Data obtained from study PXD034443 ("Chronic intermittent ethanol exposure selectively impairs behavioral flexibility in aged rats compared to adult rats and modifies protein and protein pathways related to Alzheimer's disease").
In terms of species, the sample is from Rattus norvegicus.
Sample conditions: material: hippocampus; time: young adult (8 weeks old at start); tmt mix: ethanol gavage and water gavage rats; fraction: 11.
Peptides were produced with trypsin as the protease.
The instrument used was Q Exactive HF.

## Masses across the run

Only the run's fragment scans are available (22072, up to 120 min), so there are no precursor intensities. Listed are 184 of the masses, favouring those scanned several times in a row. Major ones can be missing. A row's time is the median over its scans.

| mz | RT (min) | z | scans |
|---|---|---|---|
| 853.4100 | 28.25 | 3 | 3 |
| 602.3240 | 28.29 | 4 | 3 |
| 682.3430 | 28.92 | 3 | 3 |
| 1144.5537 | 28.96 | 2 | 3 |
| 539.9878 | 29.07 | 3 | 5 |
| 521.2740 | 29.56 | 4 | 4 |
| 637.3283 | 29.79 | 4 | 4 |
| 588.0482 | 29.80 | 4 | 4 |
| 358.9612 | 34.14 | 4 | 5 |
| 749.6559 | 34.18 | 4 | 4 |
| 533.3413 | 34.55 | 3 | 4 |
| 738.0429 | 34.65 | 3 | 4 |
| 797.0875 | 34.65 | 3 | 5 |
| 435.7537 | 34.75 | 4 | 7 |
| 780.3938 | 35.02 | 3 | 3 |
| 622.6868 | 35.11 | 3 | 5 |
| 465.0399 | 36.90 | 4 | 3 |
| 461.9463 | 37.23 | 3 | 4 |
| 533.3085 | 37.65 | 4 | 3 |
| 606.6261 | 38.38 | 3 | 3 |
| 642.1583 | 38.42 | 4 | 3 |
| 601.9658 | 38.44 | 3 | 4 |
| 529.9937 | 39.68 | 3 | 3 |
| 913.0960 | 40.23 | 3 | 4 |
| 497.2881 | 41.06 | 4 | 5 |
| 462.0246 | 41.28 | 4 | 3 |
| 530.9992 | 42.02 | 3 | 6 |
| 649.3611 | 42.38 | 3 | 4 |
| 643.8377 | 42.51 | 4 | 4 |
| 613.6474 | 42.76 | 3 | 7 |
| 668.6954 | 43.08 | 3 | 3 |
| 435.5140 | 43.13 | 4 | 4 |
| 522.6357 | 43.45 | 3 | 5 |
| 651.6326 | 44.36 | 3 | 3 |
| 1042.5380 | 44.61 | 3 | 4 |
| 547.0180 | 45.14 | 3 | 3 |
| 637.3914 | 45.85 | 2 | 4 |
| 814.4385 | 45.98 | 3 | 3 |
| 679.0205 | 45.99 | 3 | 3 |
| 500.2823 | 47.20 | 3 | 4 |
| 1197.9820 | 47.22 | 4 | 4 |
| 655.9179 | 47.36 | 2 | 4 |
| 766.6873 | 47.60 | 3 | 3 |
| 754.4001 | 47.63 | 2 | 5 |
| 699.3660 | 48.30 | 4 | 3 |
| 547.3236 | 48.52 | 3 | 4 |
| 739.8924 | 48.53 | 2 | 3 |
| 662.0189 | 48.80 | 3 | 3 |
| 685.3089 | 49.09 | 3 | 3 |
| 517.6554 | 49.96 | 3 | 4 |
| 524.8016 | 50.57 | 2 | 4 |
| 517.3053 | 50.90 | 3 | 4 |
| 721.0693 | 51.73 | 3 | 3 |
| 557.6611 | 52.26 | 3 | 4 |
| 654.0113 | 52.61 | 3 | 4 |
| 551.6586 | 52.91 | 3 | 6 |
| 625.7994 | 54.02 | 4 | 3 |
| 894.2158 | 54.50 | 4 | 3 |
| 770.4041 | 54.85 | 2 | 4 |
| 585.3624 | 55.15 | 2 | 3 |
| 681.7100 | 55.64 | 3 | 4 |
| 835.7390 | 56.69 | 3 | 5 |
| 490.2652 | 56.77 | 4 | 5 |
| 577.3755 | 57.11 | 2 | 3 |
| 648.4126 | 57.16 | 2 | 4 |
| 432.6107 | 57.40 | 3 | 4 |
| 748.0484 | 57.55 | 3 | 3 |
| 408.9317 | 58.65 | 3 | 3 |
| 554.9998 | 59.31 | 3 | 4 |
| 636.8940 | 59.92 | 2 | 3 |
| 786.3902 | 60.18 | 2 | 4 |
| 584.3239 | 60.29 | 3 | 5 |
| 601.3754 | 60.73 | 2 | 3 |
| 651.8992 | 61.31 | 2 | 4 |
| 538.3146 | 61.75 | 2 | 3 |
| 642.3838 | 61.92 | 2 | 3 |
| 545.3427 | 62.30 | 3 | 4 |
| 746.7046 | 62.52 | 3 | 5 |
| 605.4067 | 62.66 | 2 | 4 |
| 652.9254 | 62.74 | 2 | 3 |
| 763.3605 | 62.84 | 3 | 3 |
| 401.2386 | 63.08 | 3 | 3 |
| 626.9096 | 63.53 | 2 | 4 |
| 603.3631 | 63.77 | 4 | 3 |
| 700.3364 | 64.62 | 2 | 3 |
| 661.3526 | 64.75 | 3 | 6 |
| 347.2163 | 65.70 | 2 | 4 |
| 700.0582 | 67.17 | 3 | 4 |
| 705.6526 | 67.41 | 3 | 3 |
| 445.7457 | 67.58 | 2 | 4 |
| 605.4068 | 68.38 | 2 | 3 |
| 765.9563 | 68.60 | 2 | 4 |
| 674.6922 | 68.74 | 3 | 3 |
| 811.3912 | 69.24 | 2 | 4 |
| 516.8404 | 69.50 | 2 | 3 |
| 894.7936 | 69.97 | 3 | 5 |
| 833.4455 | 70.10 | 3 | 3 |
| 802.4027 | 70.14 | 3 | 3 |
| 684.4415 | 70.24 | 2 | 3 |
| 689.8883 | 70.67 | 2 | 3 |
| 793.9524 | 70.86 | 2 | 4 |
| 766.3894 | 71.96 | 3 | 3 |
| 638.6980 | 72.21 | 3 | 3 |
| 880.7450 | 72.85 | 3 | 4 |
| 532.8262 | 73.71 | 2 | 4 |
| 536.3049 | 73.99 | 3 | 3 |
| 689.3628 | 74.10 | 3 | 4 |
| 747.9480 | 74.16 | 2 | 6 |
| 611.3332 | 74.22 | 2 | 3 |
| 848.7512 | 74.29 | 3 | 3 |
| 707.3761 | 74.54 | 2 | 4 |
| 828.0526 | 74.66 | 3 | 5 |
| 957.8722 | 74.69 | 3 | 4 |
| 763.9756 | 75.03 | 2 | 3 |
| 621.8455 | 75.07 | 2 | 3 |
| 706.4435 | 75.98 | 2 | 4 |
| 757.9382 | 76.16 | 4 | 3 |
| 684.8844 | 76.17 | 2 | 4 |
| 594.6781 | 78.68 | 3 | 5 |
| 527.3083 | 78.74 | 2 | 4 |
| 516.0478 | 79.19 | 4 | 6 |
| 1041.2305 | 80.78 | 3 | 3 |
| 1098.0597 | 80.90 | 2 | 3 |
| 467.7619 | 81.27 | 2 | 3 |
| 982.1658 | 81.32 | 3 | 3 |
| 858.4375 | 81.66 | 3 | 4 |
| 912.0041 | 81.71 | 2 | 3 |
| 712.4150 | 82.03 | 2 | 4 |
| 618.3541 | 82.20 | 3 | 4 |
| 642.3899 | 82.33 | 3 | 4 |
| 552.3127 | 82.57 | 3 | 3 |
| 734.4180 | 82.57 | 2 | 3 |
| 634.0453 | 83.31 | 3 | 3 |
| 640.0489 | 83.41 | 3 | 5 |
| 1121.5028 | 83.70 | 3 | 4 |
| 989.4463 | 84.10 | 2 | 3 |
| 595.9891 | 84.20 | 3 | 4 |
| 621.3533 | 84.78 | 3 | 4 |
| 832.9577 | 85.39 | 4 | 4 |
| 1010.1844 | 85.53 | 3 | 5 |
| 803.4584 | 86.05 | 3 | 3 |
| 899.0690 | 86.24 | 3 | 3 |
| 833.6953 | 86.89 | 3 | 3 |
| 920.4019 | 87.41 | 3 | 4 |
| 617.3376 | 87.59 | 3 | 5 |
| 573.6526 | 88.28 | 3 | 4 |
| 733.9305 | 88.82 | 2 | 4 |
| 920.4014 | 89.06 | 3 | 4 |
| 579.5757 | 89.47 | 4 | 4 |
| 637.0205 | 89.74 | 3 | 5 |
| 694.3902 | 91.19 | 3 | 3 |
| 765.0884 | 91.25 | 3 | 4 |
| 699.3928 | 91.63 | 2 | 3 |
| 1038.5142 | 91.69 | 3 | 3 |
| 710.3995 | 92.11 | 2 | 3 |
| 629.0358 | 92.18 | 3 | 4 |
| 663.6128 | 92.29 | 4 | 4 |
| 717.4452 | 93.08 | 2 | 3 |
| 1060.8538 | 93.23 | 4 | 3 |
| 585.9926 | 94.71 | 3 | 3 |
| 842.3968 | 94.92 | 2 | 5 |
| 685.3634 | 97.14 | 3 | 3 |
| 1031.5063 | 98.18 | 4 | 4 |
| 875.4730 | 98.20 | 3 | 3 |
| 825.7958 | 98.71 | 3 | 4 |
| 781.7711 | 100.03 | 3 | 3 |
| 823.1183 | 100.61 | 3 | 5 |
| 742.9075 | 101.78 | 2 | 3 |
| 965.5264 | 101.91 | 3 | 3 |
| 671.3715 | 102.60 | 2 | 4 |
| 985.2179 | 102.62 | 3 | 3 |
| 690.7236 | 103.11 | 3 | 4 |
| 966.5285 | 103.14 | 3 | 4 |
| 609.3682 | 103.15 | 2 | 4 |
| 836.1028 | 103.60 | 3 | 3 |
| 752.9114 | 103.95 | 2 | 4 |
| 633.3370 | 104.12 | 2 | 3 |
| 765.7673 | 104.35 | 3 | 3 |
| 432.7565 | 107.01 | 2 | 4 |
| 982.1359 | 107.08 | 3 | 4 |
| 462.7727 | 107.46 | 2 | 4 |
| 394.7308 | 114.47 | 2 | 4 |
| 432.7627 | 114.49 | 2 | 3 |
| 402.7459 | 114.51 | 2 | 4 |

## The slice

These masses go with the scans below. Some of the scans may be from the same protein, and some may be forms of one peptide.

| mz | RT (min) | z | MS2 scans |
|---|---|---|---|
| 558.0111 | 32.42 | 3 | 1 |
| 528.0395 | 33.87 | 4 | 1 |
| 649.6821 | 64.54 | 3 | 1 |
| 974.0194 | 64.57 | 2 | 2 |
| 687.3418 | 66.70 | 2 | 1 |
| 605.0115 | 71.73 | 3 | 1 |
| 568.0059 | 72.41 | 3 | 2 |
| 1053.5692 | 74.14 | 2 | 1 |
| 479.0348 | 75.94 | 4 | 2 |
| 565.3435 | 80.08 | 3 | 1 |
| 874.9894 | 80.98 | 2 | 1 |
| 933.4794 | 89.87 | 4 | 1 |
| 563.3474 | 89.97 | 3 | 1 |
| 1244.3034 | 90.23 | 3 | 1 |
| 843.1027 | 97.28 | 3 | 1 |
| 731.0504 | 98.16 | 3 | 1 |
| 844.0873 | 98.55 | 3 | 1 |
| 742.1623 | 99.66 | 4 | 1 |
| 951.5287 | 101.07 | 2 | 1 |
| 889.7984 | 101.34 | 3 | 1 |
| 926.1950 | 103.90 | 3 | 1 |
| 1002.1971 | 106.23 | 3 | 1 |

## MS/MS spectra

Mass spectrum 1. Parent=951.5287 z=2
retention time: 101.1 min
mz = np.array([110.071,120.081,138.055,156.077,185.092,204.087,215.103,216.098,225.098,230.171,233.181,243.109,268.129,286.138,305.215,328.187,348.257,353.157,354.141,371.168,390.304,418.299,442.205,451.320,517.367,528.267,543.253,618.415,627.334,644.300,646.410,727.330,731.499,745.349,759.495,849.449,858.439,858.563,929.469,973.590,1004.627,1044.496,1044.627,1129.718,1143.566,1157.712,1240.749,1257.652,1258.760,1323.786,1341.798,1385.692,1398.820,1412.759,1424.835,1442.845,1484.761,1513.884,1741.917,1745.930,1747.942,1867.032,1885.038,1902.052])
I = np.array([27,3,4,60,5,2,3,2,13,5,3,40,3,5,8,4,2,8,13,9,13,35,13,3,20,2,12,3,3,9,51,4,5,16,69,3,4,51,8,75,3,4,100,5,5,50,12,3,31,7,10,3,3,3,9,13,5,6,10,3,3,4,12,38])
Candidate: [TMTpro]-IVEIVDAITTTAQSH
Probability: 99%
Fragment matches:
  1044.627 b7
  973.590 b6
  759.495 b4
  156.077 y1
  858.563 b5
  646.410 b3
  1157.712 b8
  243.109 y2
  1902.052 p
  418.299 b1
  1258.760 b9
  110.071 imm. H
  517.367 b2
  745.349 y7
  390.304 a1
  354.141 y3-NH3
  225.098 y2-H2O
  442.205 y4
  1442.845 b11-H2O
  1240.749 b9-H2O
  543.253 y5
  1341.798 b10-H2O
  371.168 y3
  644.300 y6
  305.215 tag ion
  929.469 y9
  353.157 y3-H2O
  1513.884 b12-H2O
  1129.718 a8
  286.138 int(VDA)
  1484.761 y14
  731.499 a4
  1143.566 y11
  328.187 int(IVD)
  858.439 y8
  1044.496 y10
  618.415 a3
  215.103 int(VD)
  1385.692 y13
  216.098 int(QS)

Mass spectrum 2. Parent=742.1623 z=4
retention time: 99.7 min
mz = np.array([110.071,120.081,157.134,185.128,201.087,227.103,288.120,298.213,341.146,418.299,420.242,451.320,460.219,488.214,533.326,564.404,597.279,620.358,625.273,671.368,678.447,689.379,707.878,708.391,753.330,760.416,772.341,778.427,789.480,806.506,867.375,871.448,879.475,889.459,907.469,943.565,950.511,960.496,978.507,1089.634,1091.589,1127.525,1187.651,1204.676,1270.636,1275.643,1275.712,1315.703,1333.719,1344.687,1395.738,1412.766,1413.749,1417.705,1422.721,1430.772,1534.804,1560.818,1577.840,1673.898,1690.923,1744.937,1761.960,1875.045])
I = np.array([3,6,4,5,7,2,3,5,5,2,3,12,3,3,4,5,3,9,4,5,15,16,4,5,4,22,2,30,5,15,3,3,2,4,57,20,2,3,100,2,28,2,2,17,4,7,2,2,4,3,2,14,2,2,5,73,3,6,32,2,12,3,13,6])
Candidate: [TMTpro]-DLSSAEAILALFPENFHQNLK[TMTpro]
Probability: 99%
Fragment matches:
  978.507 b7
  1430.772 y9
  907.469 b6
  1577.840 y10
  778.427 b5
  1091.589 b8
  760.416 b5-H2O
  943.565 y5
  1204.676 b9
  689.379 b4-H2O
  678.447 y3
  806.506 y4
  1412.766 y9-H2O
  1761.960 b14
  451.320 y1
  1690.923 y11
  620.358 b3
  201.087 int(AE)
  1560.818 y10-NH3
  1875.045 y13
  120.081 imm. F
  564.404 y2
  185.128 int(AI)
  341.146 int(PEN)
  298.213 int(AIL)
  789.480 y4-NH3
  625.273 int(PENFH)
  533.326 b2
  1333.719 y8
  753.330 int(PENFHQ)
  157.134 int(AI-CO)
  889.459 b6-H2O
  488.214 int(FPEN)
  960.496 b7-H2O
  420.242 b1
  1744.937 y12-NH3
  110.071 imm. H
  288.120 int(SAE)
  1673.898 y11-NH3
  950.511 a7
  227.103 int(PE)
  1315.703 y8-H2O
  879.475 a6
  1187.651 y7-NH3
  1413.749 y9-NH3
  1275.712 b10

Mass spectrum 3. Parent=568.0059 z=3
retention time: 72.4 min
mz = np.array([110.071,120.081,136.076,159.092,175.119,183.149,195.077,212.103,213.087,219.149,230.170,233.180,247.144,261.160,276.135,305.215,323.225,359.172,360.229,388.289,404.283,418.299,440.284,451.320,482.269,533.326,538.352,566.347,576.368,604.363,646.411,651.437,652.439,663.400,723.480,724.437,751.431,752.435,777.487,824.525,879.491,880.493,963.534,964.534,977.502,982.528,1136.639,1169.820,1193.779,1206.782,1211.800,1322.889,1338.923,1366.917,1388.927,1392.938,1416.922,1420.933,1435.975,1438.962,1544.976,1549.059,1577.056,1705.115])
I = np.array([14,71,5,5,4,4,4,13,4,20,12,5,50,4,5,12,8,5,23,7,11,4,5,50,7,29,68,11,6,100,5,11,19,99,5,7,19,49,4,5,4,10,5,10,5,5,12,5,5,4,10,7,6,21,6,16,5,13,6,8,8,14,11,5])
Candidate: [TMTpro]-VEAFQTAISK[TMTpro]
Probability: 99%
Fragment matches:
  604.363 b3
  120.081 imm. F
  538.352 y2
  451.320 y1
  533.326 b2
  751.431 b4
  305.215 tag ion
  651.437 y3
  404.283 b1
  576.368 a3
  879.491 b5

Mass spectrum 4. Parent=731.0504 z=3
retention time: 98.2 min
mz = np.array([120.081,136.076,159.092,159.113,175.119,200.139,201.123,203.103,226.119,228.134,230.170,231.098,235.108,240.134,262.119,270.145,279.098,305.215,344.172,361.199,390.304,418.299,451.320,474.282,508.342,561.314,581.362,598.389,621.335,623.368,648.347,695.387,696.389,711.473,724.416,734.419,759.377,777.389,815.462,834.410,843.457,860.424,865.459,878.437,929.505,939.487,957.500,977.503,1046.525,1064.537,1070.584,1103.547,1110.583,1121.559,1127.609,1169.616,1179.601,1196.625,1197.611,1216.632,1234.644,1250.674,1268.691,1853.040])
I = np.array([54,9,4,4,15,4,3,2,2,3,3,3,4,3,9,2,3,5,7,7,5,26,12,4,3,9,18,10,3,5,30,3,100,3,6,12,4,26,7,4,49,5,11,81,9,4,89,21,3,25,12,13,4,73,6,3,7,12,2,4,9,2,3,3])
Candidate: [TMTpro]-LYDFNLGSVTESSLWR
Probability: 99%
Fragment matches:
  696.389 b3
  957.500 b5
  878.437 y7
  1121.559 y10
  120.081 imm. F
  843.457 b4
  648.347 y5
  418.299 b1
  777.389 y6
  1064.537 y9
  977.503 y8
  581.362 b2
  175.119 y1
  1103.547 y10-H2O
  1070.584 b6
  1196.625 b8-H2O
  929.505 a5
  1234.644 y11
  561.314 y4
  136.076 imm. Y
  262.119 int(FN)
  344.172 y2-NH3
  815.462 a4
  361.199 y2
  1127.609 b7
  305.215 tag ion
  860.424 y7-H2O
  390.304 a1
  159.092 imm. W
  1110.583 b7-NH3
  759.377 y6-H2O
  939.487 b5-H2O
  474.282 y3
  200.139 int(NL-CO)
  1216.632 y11-H2O
  279.098 int(YD)
  1046.525 y9-H2O
  201.123 int(VT)
  231.098 int(TE)
  228.134 int(NL)
  1197.611 b8-NH3
  203.103 int(TE-CO)

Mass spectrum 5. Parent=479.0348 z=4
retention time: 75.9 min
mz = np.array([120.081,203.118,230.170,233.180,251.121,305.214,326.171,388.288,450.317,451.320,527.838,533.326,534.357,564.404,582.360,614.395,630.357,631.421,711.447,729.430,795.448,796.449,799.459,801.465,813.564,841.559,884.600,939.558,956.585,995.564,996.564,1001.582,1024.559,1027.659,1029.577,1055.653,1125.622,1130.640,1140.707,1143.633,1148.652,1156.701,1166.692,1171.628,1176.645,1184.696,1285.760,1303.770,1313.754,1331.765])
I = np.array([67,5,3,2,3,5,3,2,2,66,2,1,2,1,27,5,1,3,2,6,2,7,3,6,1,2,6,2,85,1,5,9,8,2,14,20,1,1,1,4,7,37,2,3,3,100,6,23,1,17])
Candidate: [TMTpro]-GLRPLDVEFMK[TMTpro]
Probability: 99%
Fragment matches:
  1184.696 b8
  956.585 b6
  120.081 imm. F
  451.320 y1
  1156.701 a8
  582.360 y2
  1303.770 a9
  1055.653 b7
  1331.765 b9
  729.430 y3
  614.395 b3-NH3
  305.214 tag ion
  631.421 b3
  326.171 int(PLD)
  1027.659 a7
  939.558 b6-NH3
  841.559 b5
  1166.692 b8-H2O
  711.447 b4-NH3
  1313.754 b9-H2O
  813.564 a5

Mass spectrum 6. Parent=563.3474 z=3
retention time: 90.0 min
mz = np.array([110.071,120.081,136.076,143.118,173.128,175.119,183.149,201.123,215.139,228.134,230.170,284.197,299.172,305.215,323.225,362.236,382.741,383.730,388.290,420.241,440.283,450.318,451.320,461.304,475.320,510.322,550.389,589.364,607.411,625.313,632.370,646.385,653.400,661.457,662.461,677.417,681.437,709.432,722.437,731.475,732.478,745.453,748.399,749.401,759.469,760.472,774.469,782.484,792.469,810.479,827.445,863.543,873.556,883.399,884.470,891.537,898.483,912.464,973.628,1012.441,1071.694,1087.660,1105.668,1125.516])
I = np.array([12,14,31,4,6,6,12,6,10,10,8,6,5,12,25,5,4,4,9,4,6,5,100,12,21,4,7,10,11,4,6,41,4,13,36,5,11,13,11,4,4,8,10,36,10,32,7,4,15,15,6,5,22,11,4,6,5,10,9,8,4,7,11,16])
Candidate: LGLVGVNLSLDGVK[TMTpro]
Probability: 99%
Fragment matches:
  451.320 y1
  305.215 tag ion
  607.411 y3
  722.437 y4
  759.469 y12++
  550.389 y2
  284.197 b3
  440.283 b5
  143.118 a2
  653.400 b7

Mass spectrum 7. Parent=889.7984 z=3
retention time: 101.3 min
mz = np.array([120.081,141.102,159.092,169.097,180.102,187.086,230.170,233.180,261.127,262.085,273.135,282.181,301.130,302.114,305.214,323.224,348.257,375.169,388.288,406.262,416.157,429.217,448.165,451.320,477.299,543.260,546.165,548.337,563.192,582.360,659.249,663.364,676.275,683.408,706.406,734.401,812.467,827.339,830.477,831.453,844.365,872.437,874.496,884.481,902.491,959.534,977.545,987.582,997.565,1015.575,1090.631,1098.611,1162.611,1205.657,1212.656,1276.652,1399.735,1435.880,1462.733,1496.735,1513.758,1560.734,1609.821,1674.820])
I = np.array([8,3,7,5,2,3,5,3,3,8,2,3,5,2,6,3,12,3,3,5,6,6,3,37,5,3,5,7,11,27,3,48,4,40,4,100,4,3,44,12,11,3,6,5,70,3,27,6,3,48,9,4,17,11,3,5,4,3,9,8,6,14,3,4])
Candidate: [TMTpro]-TAADAPAIM[Oxidation]NWDLFFTMK[TMTpro]
Probability: 99%
Fragment matches:
  734.401 b5
  902.491 b7
  1015.575 b8
  663.364 b4
  830.477 y4
  683.408 y3
  451.320 y1
  582.360 y2
  977.545 y5
  1162.611 b9
  1560.734 b12-NH3
  831.453 b6
  1205.657 y7
  563.192 int(M[Oxidation]NWD)
  1462.733 b11
  1090.631 y6
  120.081 imm. F
  262.085 int(M[Oxidation]N)
  159.092 imm. W
  548.337 b3
  416.157 int(NWD)
  874.496 a7
  987.582 a8
  1513.758 b12-CH4SO
  429.217 int(PAIM[Oxidation])
  305.214 tag ion
  169.097 int(AP)
  406.262 b1
  884.481 b7-H2O
  477.299 b2
  1276.652 b10
  301.130 int(NW)
  812.467 y4-H2O
  706.406 a5
  1098.611 b9-CH4SO
  543.260 int(PAIM[Oxidation]N)
  261.127 int(IM[Oxidation])
  997.565 b8-H2O
  1212.656 b10-CH4SO
  282.181 int(PAI)
  959.534 y5-H2O
  141.102 int(AP-CO)
  375.169 int(IM[Oxidation]N)
  448.165 int(M[Oxidation]NW)
  302.114 int(WD)
  273.135 int(NW-CO)

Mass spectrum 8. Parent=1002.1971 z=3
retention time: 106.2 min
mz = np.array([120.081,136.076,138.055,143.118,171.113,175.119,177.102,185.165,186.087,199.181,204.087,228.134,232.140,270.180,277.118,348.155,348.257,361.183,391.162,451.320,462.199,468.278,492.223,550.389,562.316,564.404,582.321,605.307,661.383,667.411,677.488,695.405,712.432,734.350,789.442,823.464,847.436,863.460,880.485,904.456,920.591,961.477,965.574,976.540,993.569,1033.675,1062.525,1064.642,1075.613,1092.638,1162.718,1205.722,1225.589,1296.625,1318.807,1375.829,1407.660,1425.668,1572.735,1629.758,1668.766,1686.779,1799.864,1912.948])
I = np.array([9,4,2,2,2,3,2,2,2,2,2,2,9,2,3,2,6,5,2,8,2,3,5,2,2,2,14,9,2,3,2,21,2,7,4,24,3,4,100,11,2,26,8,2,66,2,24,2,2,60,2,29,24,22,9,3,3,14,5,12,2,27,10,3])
Candidate: [TMTpro]-YNIQGLVIIGGFEAYTGGLELMEGR
Probability: 99%
Fragment matches:
  880.485 b5
  993.569 b6
  1092.638 b7
  1205.722 b8
  1686.779 y16
  961.477 y9
  1225.589 y11
  1062.525 y10
  823.464 b4
  1296.625 y12
  695.405 b3
  1425.668 y13
  582.321 b2
  1629.758 y15
  904.456 y8
  1799.864 y17
  1318.807 b9
  605.307 y5
  120.081 imm. F
  232.140 y2
  965.574 a6
  734.350 y6
  1572.735 y14
  492.223 y4
  361.183 y3
  863.460 b5-NH3
  136.076 imm. Y
  175.119 y1
  1912.948 y18
  468.278 b1
  277.118 int(FE)
  667.411 a3
  847.436 y7
  1375.829 b10
  1407.660 y13-H2O
  1064.642 a7
  1668.766 y16-H2O
  391.162 int(GGFE)
  348.155 int(FEA)
  228.134 int(NI)
  270.180 int(GLV)
  186.087 int(QG)
  143.118 int(GL-CO)
  976.540 b6-NH3
  1075.613 b7-NH3
  171.113 int(GL)

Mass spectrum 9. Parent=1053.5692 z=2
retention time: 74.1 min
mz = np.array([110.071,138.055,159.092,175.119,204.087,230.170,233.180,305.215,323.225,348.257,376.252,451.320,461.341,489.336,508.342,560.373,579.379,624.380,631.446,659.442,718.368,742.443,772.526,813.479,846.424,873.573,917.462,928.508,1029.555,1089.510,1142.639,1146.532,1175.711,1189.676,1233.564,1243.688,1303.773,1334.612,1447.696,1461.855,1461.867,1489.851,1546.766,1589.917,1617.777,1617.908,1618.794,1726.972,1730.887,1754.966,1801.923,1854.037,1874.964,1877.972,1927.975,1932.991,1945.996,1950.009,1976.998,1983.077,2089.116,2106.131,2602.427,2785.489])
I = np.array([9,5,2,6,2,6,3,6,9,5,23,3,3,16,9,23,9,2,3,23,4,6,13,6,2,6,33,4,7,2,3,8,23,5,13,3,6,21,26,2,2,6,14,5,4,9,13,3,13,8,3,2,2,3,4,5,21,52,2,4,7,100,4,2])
Candidate: [TMTpro]-AIAVLTSGGDAQGMNAAVR
Probability: 99%
Fragment matches:
  2106.131 p
  917.462 y9
  1447.696 y15
  560.373 b3
  659.442 b4
  376.252 b1
  1334.612 y14
  489.336 b2
  1546.766 y16
  1730.887 y18
  1233.564 y13
  772.526 b5
  1146.532 y12
  305.215 tag ion
  175.119 y1
  873.573 b6
  348.257 a1
  1189.676 b10
  718.368 y7
  631.446 a4
  461.341 a2
  846.424 y8
  1089.510 y11

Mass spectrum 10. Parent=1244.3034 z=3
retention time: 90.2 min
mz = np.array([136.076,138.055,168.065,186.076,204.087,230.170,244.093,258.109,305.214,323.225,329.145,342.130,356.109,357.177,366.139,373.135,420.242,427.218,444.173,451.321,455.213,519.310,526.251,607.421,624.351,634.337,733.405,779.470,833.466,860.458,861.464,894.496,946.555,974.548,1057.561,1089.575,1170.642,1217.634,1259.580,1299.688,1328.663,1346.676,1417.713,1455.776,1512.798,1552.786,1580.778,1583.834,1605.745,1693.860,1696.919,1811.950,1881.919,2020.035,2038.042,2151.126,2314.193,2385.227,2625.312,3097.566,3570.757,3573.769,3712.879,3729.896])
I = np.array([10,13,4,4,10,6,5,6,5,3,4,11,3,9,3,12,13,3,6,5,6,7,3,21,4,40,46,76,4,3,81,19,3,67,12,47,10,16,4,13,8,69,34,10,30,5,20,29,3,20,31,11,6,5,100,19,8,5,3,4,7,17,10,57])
Candidate: [TMTpro]-DVDVQIDQEAYLPEDIAGGVEIYN[Deamidated]GDRK[TMTpro]
Probability: 99%
Fragment matches:
  2038.042 y16
  861.464 b5
  779.470 y4
  1346.676 b9
  974.548 b6
  1089.575 b7
  733.405 b4
  634.337 b3
  1417.713 b10
  1696.919 y13
  1512.798 y11
  1583.834 y12
  607.421 y2
  1580.778 b11
  1693.860 b12
  2151.126 y17
  894.496 y5
  1217.634 b8
  1299.688 y8
  420.242 b1
  373.135 int(DQE)
  1057.561 y6
  1811.950 y14
  342.130 int(PED)
  1455.776 y10
  136.076 imm. Y
  1170.642 y7
  357.177 int(QID)
  2314.193 y18
  1328.663 b9-H2O
  519.310 b2
  444.173 int(DQEA)
  258.109 int(QE)
  455.213 int(LPED)
  1552.786 a11
  244.093 int(DQ)
  451.321 y1
  2020.035 y16-H2O
  2385.227 y19
  305.214 tag ion
  833.466 a5
  329.145 int(QEA)
  3097.566 y25
  2625.312 y21-NH3
  946.555 a6
  526.251 int(PEDIA)

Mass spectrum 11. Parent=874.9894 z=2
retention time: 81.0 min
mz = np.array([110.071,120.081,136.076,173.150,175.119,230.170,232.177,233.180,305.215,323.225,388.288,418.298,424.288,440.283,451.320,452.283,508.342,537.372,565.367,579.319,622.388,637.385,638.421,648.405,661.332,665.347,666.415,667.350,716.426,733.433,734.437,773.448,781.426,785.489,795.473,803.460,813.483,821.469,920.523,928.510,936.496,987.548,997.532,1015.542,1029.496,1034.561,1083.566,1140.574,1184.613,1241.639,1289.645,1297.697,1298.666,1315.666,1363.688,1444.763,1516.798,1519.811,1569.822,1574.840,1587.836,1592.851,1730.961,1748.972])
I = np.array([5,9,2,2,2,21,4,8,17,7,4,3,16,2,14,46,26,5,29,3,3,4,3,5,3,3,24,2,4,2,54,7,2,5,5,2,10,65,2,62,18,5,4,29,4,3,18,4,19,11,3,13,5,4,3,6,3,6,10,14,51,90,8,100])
Candidate: [TMTpro]-FLTFDSPEGK[TMTpro]
Probability: 99%
Fragment matches:
  1748.972 p
  821.469 y5
  928.510 b5
  734.437 y4
  452.283 b1
  565.367 b2
  1015.542 b6
  508.342 y2
  666.415 b3
  1184.613 y8
  936.496 y6
  1083.566 y7
  305.215 tag ion
  424.288 a1
  451.320 y1
  1297.697 y9
  1241.639 b8
  813.483 b4
  120.081 imm. F
  795.473 b4-H2O
  648.405 b3-H2O
  537.372 a2
  987.548 a6
  785.489 a4
  1298.666 b9
  997.532 b6-H2O
  716.426 y4-H2O
  637.385 y3
  638.421 a3
  803.460 y5-H2O

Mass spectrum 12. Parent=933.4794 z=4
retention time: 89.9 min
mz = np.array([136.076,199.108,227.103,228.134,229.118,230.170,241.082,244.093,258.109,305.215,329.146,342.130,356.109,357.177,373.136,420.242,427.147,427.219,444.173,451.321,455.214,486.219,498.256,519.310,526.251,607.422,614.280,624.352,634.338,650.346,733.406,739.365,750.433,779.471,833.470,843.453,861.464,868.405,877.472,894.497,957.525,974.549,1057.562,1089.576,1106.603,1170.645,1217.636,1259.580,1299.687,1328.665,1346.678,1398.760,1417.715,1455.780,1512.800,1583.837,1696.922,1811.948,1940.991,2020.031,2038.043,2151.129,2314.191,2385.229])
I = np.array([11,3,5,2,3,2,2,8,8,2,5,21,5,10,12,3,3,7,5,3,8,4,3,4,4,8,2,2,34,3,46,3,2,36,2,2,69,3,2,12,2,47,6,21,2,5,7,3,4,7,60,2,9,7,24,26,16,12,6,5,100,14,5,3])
Same neutral mass as scan 10, in a different charge state and at about the same time. The peaks in common include that scan's y11, y12, y13, y14, y16, y17, y18 and y19.
Candidate: [TMTpro]-DVDVQIDQEAYLPEDIAGGVEIYN[Deamidated]GDRK[TMTpro]
Probability: 99%
Fragment matches:
  2038.043 y16
  861.464 b5
  1346.678 b9
  974.549 b6
  733.406 b4
  779.471 y4
  634.338 b3
  1583.837 y12
  1512.800 y11
  1089.576 b7
  342.130 int(PED)
  1696.922 y13
  2151.129 y17
  373.136 int(DQE)
  1811.948 y14
  894.497 y5
  136.076 imm. Y
  357.177 int(QID)
  1417.715 b10
  244.093 int(DQ)
  258.109 int(QE)
  607.422 y2
  455.214 int(LPED)
  1328.665 b9-H2O
  1455.780 y10
  1217.636 b8
  1057.562 y6
  1940.991 y15
  2314.191 y18
  444.173 int(DQEA)
  1170.645 y7
  2020.031 y16-H2O
  329.146 int(QEA)
  227.103 int(PE)
  519.310 b2
  526.251 int(PEDIA)
  486.219 int(IDQE)
  1299.687 y8
  199.108 int(PE-CO)
  420.242 b1
  2385.229 y19
  229.118 int(ID)
  451.321 y1
  650.346 y8++
  833.470 a5
  1398.760 y9
  228.134 int(VQ)
  843.453 b5-H2O
  305.215 tag ion
  877.472 y5-NH3
  957.525 b6-NH3

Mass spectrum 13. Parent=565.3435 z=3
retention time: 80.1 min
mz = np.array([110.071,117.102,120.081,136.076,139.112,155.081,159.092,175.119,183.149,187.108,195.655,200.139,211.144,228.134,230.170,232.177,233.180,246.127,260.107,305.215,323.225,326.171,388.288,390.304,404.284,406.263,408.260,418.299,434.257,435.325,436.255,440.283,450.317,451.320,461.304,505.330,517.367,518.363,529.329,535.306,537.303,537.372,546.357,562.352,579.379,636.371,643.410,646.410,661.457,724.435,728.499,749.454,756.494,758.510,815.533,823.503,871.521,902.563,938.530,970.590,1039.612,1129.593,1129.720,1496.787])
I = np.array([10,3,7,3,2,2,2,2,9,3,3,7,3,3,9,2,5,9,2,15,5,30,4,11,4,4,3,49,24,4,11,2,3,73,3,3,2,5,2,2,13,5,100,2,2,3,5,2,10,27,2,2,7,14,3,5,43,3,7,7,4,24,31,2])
Candidate: [TMTpro]-IQPLDVC[Carbamidomethyl]IK[TMTpro]
Probability: 99%
Fragment matches:
  546.357 b2
  451.320 y1
  418.299 b1
  871.521 b5
  326.171 int(PLD)
  724.435 y3
  305.215 tag ion
  390.304 a1
  183.149 int(PL-CO)
  756.494 b4
  970.590 b6
  938.530 y5
  518.363 a2
  643.410 b3
  823.503 y4
  211.144 int(PL)
  529.329 b2-NH3
  260.107 int(VC[Carbamidomethyl])
  728.499 a4

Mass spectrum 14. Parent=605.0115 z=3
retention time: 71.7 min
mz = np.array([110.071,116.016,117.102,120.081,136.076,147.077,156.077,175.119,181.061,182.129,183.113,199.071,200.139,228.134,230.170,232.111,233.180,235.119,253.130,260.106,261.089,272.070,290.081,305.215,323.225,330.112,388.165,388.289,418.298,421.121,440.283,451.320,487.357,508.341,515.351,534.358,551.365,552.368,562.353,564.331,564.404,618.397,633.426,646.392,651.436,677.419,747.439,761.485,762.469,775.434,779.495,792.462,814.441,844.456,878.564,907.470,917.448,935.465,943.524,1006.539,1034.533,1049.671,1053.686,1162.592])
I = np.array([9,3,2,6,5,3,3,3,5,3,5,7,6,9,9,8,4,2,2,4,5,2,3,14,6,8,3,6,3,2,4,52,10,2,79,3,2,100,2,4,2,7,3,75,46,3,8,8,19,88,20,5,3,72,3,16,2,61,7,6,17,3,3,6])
Candidate: [TMTpro]-PLMEC[Carbamidomethyl]VQVTK[TMTpro]
Probability: 99%
Fragment matches:
  552.368 y2
  775.434 b4
  515.351 b2
  646.392 b3
  935.465 b5
  451.320 y1
  651.436 y3
  779.495 y4
  762.469 y4-NH3
  1034.533 b6
  907.470 a5
  305.215 tag ion
  487.357 a2
  228.134 int(VQ)
  232.111 int(C[Carbamidomethyl]V-CO)
  747.439 a4
  761.485 y4-H2O
  618.397 a3
  1162.592 b7
  1006.539 a6
  200.139 int(VQ-CO)
  261.089 int(ME)
  260.106 int(C[Carbamidomethyl]V)
  388.165 int(C[Carbamidomethyl]VQ)
  878.564 y5
  290.081 int(EC[Carbamidomethyl])
  633.426 y3-H2O
  534.358 y2-H2O
  272.070 int(EC[Carbamidomethyl]-H2O)
  917.448 b5-H2O
  421.121 int(MEC[Carbamidomethyl])

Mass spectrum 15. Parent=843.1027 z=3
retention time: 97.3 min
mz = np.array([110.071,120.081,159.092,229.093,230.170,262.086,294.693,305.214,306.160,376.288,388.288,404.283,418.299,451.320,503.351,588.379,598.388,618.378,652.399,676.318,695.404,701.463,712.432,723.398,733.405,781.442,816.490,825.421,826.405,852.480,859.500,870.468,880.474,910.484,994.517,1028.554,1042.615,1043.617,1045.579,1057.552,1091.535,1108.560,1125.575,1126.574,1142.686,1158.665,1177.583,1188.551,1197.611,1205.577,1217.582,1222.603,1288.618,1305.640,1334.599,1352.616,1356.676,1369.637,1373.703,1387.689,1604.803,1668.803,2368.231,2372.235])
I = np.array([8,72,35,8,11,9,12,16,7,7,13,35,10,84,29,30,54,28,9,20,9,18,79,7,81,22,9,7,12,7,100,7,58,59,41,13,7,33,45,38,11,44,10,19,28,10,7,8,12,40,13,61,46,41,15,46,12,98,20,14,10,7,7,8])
Candidate: [TMTpro]-VVDDFNNNM[Oxidation]LWFNFK[TMTpro]
Probability: 99%
Fragment matches:
  859.500 y4
  1369.637 b9
  451.320 y1
  733.405 b4
  712.432 y3
  120.081 imm. F
  1222.603 b8
  880.474 b5
  598.388 y2
  1352.616 b9-NH3
  1045.579 y5
  1108.560 b7
  994.517 b6
  1305.640 b9-CH4SO
  1205.577 b8-NH3
  404.283 b1
  159.092 imm. W
  503.351 b2
  618.378 b3
  305.214 tag ion
  1028.554 y5-NH3
  1091.535 b7-NH3
  1158.665 y6
  1604.803 b11-CH4SO
  262.086 int(NM[Oxidation])
  695.404 y3-NH3
  229.093 int(NN)
  376.288 a1
  1668.803 b11
  852.480 a5
Another precursor seems to contribute: [TMTpro]-ISFEEFC[Carbamidomethyl]AVVGGLDIHK[TMTpro] (3+, m/z 843.79): y2 588.379, b3 652.399, y3 701.463, b4 781.442, y4 816.490, b5 910.484, y7 1043.617, b6 1057.552, y8 1142.686, b7 1217.582, b8 1288.618, b9 1387.689

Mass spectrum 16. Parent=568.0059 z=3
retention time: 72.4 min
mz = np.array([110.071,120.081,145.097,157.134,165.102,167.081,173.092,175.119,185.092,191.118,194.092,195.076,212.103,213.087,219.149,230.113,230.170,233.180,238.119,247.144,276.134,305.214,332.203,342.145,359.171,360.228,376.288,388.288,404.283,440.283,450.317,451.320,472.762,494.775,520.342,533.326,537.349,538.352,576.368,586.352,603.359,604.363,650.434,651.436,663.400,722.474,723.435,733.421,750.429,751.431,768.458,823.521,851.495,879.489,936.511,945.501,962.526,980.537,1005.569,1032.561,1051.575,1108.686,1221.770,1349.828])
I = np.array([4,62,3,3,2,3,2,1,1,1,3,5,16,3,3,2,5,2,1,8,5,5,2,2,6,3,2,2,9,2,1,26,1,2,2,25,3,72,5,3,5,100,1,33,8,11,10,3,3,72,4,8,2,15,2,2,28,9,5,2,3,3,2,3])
The same precursor as scan 3 and at about the same time. The peaks in common include that scan's b1, b2, b3, b4, b5, y1, y2 and y3.
Candidate: [TMTpro]-VEAFQTAISK[TMTpro]
Probability: 99%
Fragment matches:
  604.363 b3
  751.431 b4
  538.352 y2
  120.081 imm. F
  651.436 y3
  962.526 b6-H2O
  451.320 y1
  533.326 b2
  212.103 int(QT-H2O)
  879.489 b5
  722.474 y4
  723.435 a4
  980.537 b6
  404.283 b1
  823.521 y5
  276.134 int(FQ)
  576.368 a3
  305.214 tag ion
  1051.575 b7
  586.352 b3-H2O
  733.421 b4-H2O
  145.097 int(TA-CO)
  376.288 a1
  173.092 int(TA)
  851.495 a5
  230.113 int(QT)
  520.342 y2-H2O

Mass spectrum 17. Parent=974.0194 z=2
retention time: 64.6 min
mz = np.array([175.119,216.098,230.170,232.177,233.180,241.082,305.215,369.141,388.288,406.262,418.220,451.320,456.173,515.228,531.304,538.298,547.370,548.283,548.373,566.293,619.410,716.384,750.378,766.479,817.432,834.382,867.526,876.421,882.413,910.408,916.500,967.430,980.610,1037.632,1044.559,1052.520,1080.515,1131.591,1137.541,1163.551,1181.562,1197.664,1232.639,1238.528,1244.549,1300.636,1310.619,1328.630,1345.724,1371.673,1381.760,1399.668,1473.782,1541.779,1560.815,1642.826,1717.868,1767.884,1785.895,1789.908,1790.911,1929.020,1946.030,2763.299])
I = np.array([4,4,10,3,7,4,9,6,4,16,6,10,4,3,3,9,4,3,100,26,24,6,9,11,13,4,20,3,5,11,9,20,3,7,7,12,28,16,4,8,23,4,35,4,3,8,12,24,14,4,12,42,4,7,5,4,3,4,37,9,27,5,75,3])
Candidate: [TMTpro]-TC[Carbamidomethyl]PSC[Carbamidomethyl]GITFAPK[TMTpro]
Probability: 99%
Fragment matches:
  548.373 y2
  1399.668 b10
  1080.515 b7
  566.293 b2
  619.410 y3
  1328.630 b9
  1181.562 b8
  867.526 y5
  967.430 b6
  406.262 b1
  1310.619 b9-H2O
  1052.520 a7
  766.479 y4
  910.408 b5
  451.320 y1
  750.378 b4
  538.298 a2
  305.215 tag ion
  1300.636 a9
  1163.551 b8-H2O
  1037.632 y7
  1541.779 y11
  882.413 a5
  1371.673 a10
  1197.664 y8
  548.283 b2-H2O
  515.228 int(PSC[Carbamidomethyl]GI)
  980.610 y6

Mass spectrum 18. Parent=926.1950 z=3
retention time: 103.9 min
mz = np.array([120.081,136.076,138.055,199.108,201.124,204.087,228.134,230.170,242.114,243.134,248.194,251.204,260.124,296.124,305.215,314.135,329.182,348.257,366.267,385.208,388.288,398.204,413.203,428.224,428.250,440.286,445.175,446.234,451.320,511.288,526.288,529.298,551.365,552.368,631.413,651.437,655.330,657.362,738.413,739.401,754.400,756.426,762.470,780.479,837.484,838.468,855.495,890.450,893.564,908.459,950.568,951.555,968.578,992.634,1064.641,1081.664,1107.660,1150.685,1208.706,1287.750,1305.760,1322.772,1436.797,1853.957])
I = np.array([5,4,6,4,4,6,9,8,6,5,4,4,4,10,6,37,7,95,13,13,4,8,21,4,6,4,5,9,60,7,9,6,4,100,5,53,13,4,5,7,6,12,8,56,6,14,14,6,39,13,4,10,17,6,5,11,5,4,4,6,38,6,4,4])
Candidate: LNTSIQVVLLSATMPTDVLEVTK[TMTpro]
Probability: 99%
Fragment matches:
  552.368 y2
  451.320 y1
  780.479 y4
  651.437 y3
  893.564 y5
  1305.760 y9
  314.135 int(PTD)
  413.203 int(PTDV)
  968.578 b9
  855.495 b8
  838.468 b8-NH3
  655.330 int(PTDVLE)
  756.426 b7
  1081.664 b10
  951.555 b9-NH3
  296.124 int(PTD-H2O)
  526.288 int(PTDVL)
  228.134 b2
  762.470 y4-H2O
  398.204 b4-H2O
  511.288 b5-H2O
  329.182 b3
  739.401 b7-NH3
  242.114 int(SAT-H2O)
  1287.750 y9-H2O
  1322.772 b13-H2O
  992.634 y6
  305.215 tag ion
  428.250 int(SIQV)
  837.484 b8-H2O
  529.298 b5
  243.134 int(LE)
  738.413 b7-H2O
  1064.641 b10-NH3
  1107.660 y7
  445.175 int(MPTD)
  950.568 b9-H2O
  199.108 int(PT)
  1208.706 y8
  657.362 b6
  201.124 int(SI)
  1150.685 b11-H2O
  440.286 int(IQVV)
  260.124 int(SAT)
  1436.797 y10

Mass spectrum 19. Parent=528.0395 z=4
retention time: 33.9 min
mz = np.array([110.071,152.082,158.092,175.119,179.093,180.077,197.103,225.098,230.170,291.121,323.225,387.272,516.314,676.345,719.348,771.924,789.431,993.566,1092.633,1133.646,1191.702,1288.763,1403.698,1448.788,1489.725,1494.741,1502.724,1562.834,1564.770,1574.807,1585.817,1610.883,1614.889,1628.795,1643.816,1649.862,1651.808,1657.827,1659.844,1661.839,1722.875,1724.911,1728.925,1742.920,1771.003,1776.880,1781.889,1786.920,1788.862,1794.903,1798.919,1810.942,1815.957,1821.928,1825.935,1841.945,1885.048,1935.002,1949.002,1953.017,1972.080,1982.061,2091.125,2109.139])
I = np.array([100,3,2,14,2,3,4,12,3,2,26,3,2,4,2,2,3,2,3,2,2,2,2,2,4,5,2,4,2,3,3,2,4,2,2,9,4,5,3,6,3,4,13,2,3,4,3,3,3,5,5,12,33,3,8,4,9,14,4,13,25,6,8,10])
Candidate: HPQVQEAQVVGVK[TMTpro]DDR
Probability: 75%
Lower-ranked matches: anything else, probability 25%
Fragment matches:
  110.071 imm. H
  1972.080 y15
  175.119 y1
  2109.139 p
  1092.633 y7
  993.566 y6
  1191.702 y8
  158.092 y1-NH3
  719.348 b6

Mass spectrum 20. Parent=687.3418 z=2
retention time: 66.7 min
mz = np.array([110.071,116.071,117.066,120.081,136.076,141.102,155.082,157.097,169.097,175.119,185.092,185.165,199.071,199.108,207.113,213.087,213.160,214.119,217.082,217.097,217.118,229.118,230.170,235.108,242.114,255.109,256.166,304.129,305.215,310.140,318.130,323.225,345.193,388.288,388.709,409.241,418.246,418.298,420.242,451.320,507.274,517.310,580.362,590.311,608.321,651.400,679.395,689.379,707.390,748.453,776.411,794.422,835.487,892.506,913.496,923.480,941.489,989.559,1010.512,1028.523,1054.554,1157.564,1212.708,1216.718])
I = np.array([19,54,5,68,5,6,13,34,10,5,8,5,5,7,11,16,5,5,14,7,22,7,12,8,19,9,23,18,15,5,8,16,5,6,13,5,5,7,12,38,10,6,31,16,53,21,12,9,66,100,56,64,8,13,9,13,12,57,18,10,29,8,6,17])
Candidate: [TMTpro]-DSTVSFSETP
Probability: 99%
Fragment matches:
  120.081 imm. F
  707.390 b4
  794.422 b5
  776.411 b5-H2O
  116.071 y1
  608.321 b3
  217.118 y2
  1010.512 b7-H2O
  590.311 b3-H2O
  305.215 tag ion
  217.082 int(SE)
  923.480 b6-H2O
  941.489 b6
  679.395 a4
  420.242 b1
  207.113 int(SF-CO)
  1028.523 b7
  507.274 b2
  913.496 a6
  689.379 b4-H2O
  318.130 int(SET)
  1157.564 b8
  235.108 int(SF)
  199.108 y2-H2O
  217.097 int(SF-H2O)
  199.071 int(SE-H2O)

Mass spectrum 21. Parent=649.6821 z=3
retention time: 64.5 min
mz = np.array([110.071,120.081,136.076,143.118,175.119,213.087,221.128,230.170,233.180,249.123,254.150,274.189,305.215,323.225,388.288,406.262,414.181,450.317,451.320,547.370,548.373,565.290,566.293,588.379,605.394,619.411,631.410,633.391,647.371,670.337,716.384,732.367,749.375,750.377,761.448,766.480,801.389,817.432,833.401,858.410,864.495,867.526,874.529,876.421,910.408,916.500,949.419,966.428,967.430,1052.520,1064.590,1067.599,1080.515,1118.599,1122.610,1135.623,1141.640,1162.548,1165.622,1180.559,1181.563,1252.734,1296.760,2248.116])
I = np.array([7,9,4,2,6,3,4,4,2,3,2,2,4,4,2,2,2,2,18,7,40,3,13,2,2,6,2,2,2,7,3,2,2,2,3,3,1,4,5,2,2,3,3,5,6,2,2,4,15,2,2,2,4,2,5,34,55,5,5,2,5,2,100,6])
The same neutral mass as scan 17, at another charge and at about the same time. Shared peaks include scan 17's b6, b7, b8, y1, y2, y3, y4 and y5.
Candidate: [TMTpro]-TC[Carbamidomethyl]PSC[Carbamidomethyl]GITFAPK[TMTpro]
Probability: 99%
Fragment matches:
  548.373 y2
  451.320 y1
  967.430 b6
  566.293 b2
  120.081 imm. F
  910.408 b5
  619.411 y3
  1181.563 b8
  305.215 tag ion
  1080.515 b7
  867.526 y5
  766.480 y4
  732.367 b4-H2O
  406.262 b1
  1052.520 a7
  750.377 b4
  949.419 b6-H2O

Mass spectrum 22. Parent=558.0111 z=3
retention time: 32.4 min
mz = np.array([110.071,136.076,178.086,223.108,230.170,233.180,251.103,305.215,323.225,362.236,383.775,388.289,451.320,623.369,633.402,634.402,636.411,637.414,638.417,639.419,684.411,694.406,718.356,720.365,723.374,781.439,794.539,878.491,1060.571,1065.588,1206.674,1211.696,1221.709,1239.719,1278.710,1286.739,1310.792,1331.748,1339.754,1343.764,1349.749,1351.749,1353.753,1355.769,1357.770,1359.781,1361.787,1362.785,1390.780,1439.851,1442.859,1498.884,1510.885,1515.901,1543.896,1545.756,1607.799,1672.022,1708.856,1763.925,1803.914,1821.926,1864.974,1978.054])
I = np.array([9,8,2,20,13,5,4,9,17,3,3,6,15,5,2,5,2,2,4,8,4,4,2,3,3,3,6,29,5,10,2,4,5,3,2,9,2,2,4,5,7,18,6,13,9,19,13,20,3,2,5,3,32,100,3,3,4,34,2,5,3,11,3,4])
Candidate: [TMTpro]-GK[TMTpro]PSAGDK[TMTpro]
Probability: 90%
Fragment matches:
  1672.022 p
  878.491 y6
  451.320 y1
  305.215 tag ion
  794.539 b2
  1221.709 b7
  623.369 y3
  694.406 y4
  781.439 y5
  362.236 b1
  1310.792 y7

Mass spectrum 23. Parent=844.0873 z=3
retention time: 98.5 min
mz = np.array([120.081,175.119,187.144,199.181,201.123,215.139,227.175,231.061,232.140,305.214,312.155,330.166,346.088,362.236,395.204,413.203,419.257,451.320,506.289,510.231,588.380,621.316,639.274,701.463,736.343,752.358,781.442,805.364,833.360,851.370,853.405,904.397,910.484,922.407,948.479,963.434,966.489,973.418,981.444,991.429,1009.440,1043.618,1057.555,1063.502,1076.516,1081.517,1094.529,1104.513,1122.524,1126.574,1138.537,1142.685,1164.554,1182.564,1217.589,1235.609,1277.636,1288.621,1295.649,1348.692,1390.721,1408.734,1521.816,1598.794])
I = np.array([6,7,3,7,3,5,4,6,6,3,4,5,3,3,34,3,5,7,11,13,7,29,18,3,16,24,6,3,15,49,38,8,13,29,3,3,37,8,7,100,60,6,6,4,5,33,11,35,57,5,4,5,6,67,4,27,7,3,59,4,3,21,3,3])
Candidate: [TMTpro]-GGSDN[Deamidated]DASLIITDLTLEDYGR
Probability: 99%
Fragment matches:
  991.429 b8-H2O
  1182.564 y10
  1009.440 b8
  1295.649 y11
  1122.524 b9
  851.370 b6
  853.405 y7
  966.489 y8
  1104.513 b9-H2O
  395.204 y3
  1081.517 y9
  922.407 b7
  621.316 b4
  1235.609 b10
  752.358 y6
  1408.734 y12
  639.274 y5
  736.343 b5
  833.360 b6-H2O
  510.231 y4
  1094.529 a9
  506.289 b3
  904.397 b7-H2O
  175.119 y1
  981.444 a8
  199.181 int(LI-CO)
  1277.636 y11-H2O
  232.140 y2
  231.061 int(DN[Deamidated])
  1164.554 y10-H2O
  330.166 int(ITD)
  419.257 b2
  215.139 int(IT)
  227.175 int(LI)
  1217.589 b10-H2O
  1348.692 b11
  312.155 int(ITD-H2O)
  1063.502 y9-H2O
  362.236 b1
  346.088 int(DN[Deamidated]D)
  187.144 int(IT-CO)
  1390.721 y12-H2O
  948.479 y8-H2O
  1521.816 y13
  201.123 int(SL)
  305.214 tag ion

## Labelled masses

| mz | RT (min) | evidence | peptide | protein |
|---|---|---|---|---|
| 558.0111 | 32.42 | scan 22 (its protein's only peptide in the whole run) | [TMTpro]-GK[TMTpro]PSAGDK[TMTpro] | Rftn1 (rests on one peptide) |
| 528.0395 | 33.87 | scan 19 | HPQVQEAQVVGVK[TMTpro]DDR (uncertain) | Acsf2, if the peptide is right |
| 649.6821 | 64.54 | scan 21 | [TMTpro]-TC[Carbamidomethyl]PSC[Carbamidomethyl]GITFAPK[TMTpro] | Adcy9 |
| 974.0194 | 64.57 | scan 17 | [TMTpro]-TC[Carbamidomethyl]PSC[Carbamidomethyl]GITFAPK[TMTpro] | Adcy9 |
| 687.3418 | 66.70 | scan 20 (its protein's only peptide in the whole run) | [TMTpro]-DSTVSFSETP | Fadd (rests on one peptide) |
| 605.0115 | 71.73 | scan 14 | [TMTpro]-PLMEC[Carbamidomethyl]VQVTK[TMTpro] | Pfkm (or a close relative) |
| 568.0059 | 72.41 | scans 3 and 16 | [TMTpro]-VEAFQTAISK[TMTpro] | Psme2 |
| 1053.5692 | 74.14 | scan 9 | [TMTpro]-AIAVLTSGGDAQGMNAAVR | a variant or close relative of Pfkm |
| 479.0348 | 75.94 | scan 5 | [TMTpro]-GLRPLDVEFMK[TMTpro] | Septin4 |
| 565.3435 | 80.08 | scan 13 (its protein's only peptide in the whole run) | [TMTpro]-IQPLDVC[Carbamidomethyl]IK[TMTpro] | Pogz (rests on one peptide) |
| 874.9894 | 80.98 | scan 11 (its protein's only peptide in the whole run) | [TMTpro]-FLTFDSPEGK[TMTpro] | Tars2 (rests on one peptide) |
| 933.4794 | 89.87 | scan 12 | [TMTpro]-DVDVQIDQEAYLPEDIAGGVEIYN[Deamidated]GDRK[TMTpro] | a variant or close relative of Atp6v1e1 |
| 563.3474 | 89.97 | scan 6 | LGLVGVNLSLDGVK[TMTpro] | Acly |
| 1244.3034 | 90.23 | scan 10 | [TMTpro]-DVDVQIDQEAYLPEDIAGGVEIYN[Deamidated]GDRK[TMTpro] | a variant or close relative of Atp6v1e1 |
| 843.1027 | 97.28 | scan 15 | [TMTpro]-VVDDFNNNM[Oxidation]LWFNFK[TMTpro] | Adcy9 |
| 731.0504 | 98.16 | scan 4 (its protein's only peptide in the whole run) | [TMTpro]-LYDFNLGSVTESSLWR | Sorcs3 (rests on one peptide) |
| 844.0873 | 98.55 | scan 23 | [TMTpro]-GGSDN[Deamidated]DASLIITDLTLEDYGR | Hapln1 |
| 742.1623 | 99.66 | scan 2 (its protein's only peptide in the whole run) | [TMTpro]-DLSSAEAILALFPENFHQNLK[TMTpro] | Commd9 (rests on one peptide) |
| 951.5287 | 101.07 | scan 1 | [TMTpro]-IVEIVDAITTTAQSH | Pfkm |
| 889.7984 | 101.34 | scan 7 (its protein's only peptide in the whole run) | [TMTpro]-TAADAPAIM[Oxidation]NWDLFFTMK[TMTpro] | Prepl (rests on one peptide) |
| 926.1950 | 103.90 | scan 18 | LNTSIQVVLLSATMPTDVLEVTK[TMTpro] | Eif4a2 |
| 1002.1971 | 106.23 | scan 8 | [TMTpro]-YNIQGLVIIGGFEAYTGGLELMEGR | Pfkm |

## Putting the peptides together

- Scans 1, 8, 9 and 14: 4 peptides of ATP-dependent 6-phosphofructokinase, muscle type (Pfkm, P47858) or of its close relatives.
- Scans 15, 17 and 21: 2 peptides of Adenylate cyclase type 9 (Adcy9, M0R5U4). These scans cover residues 629-640 and 1168-1182 of its 1373 residues.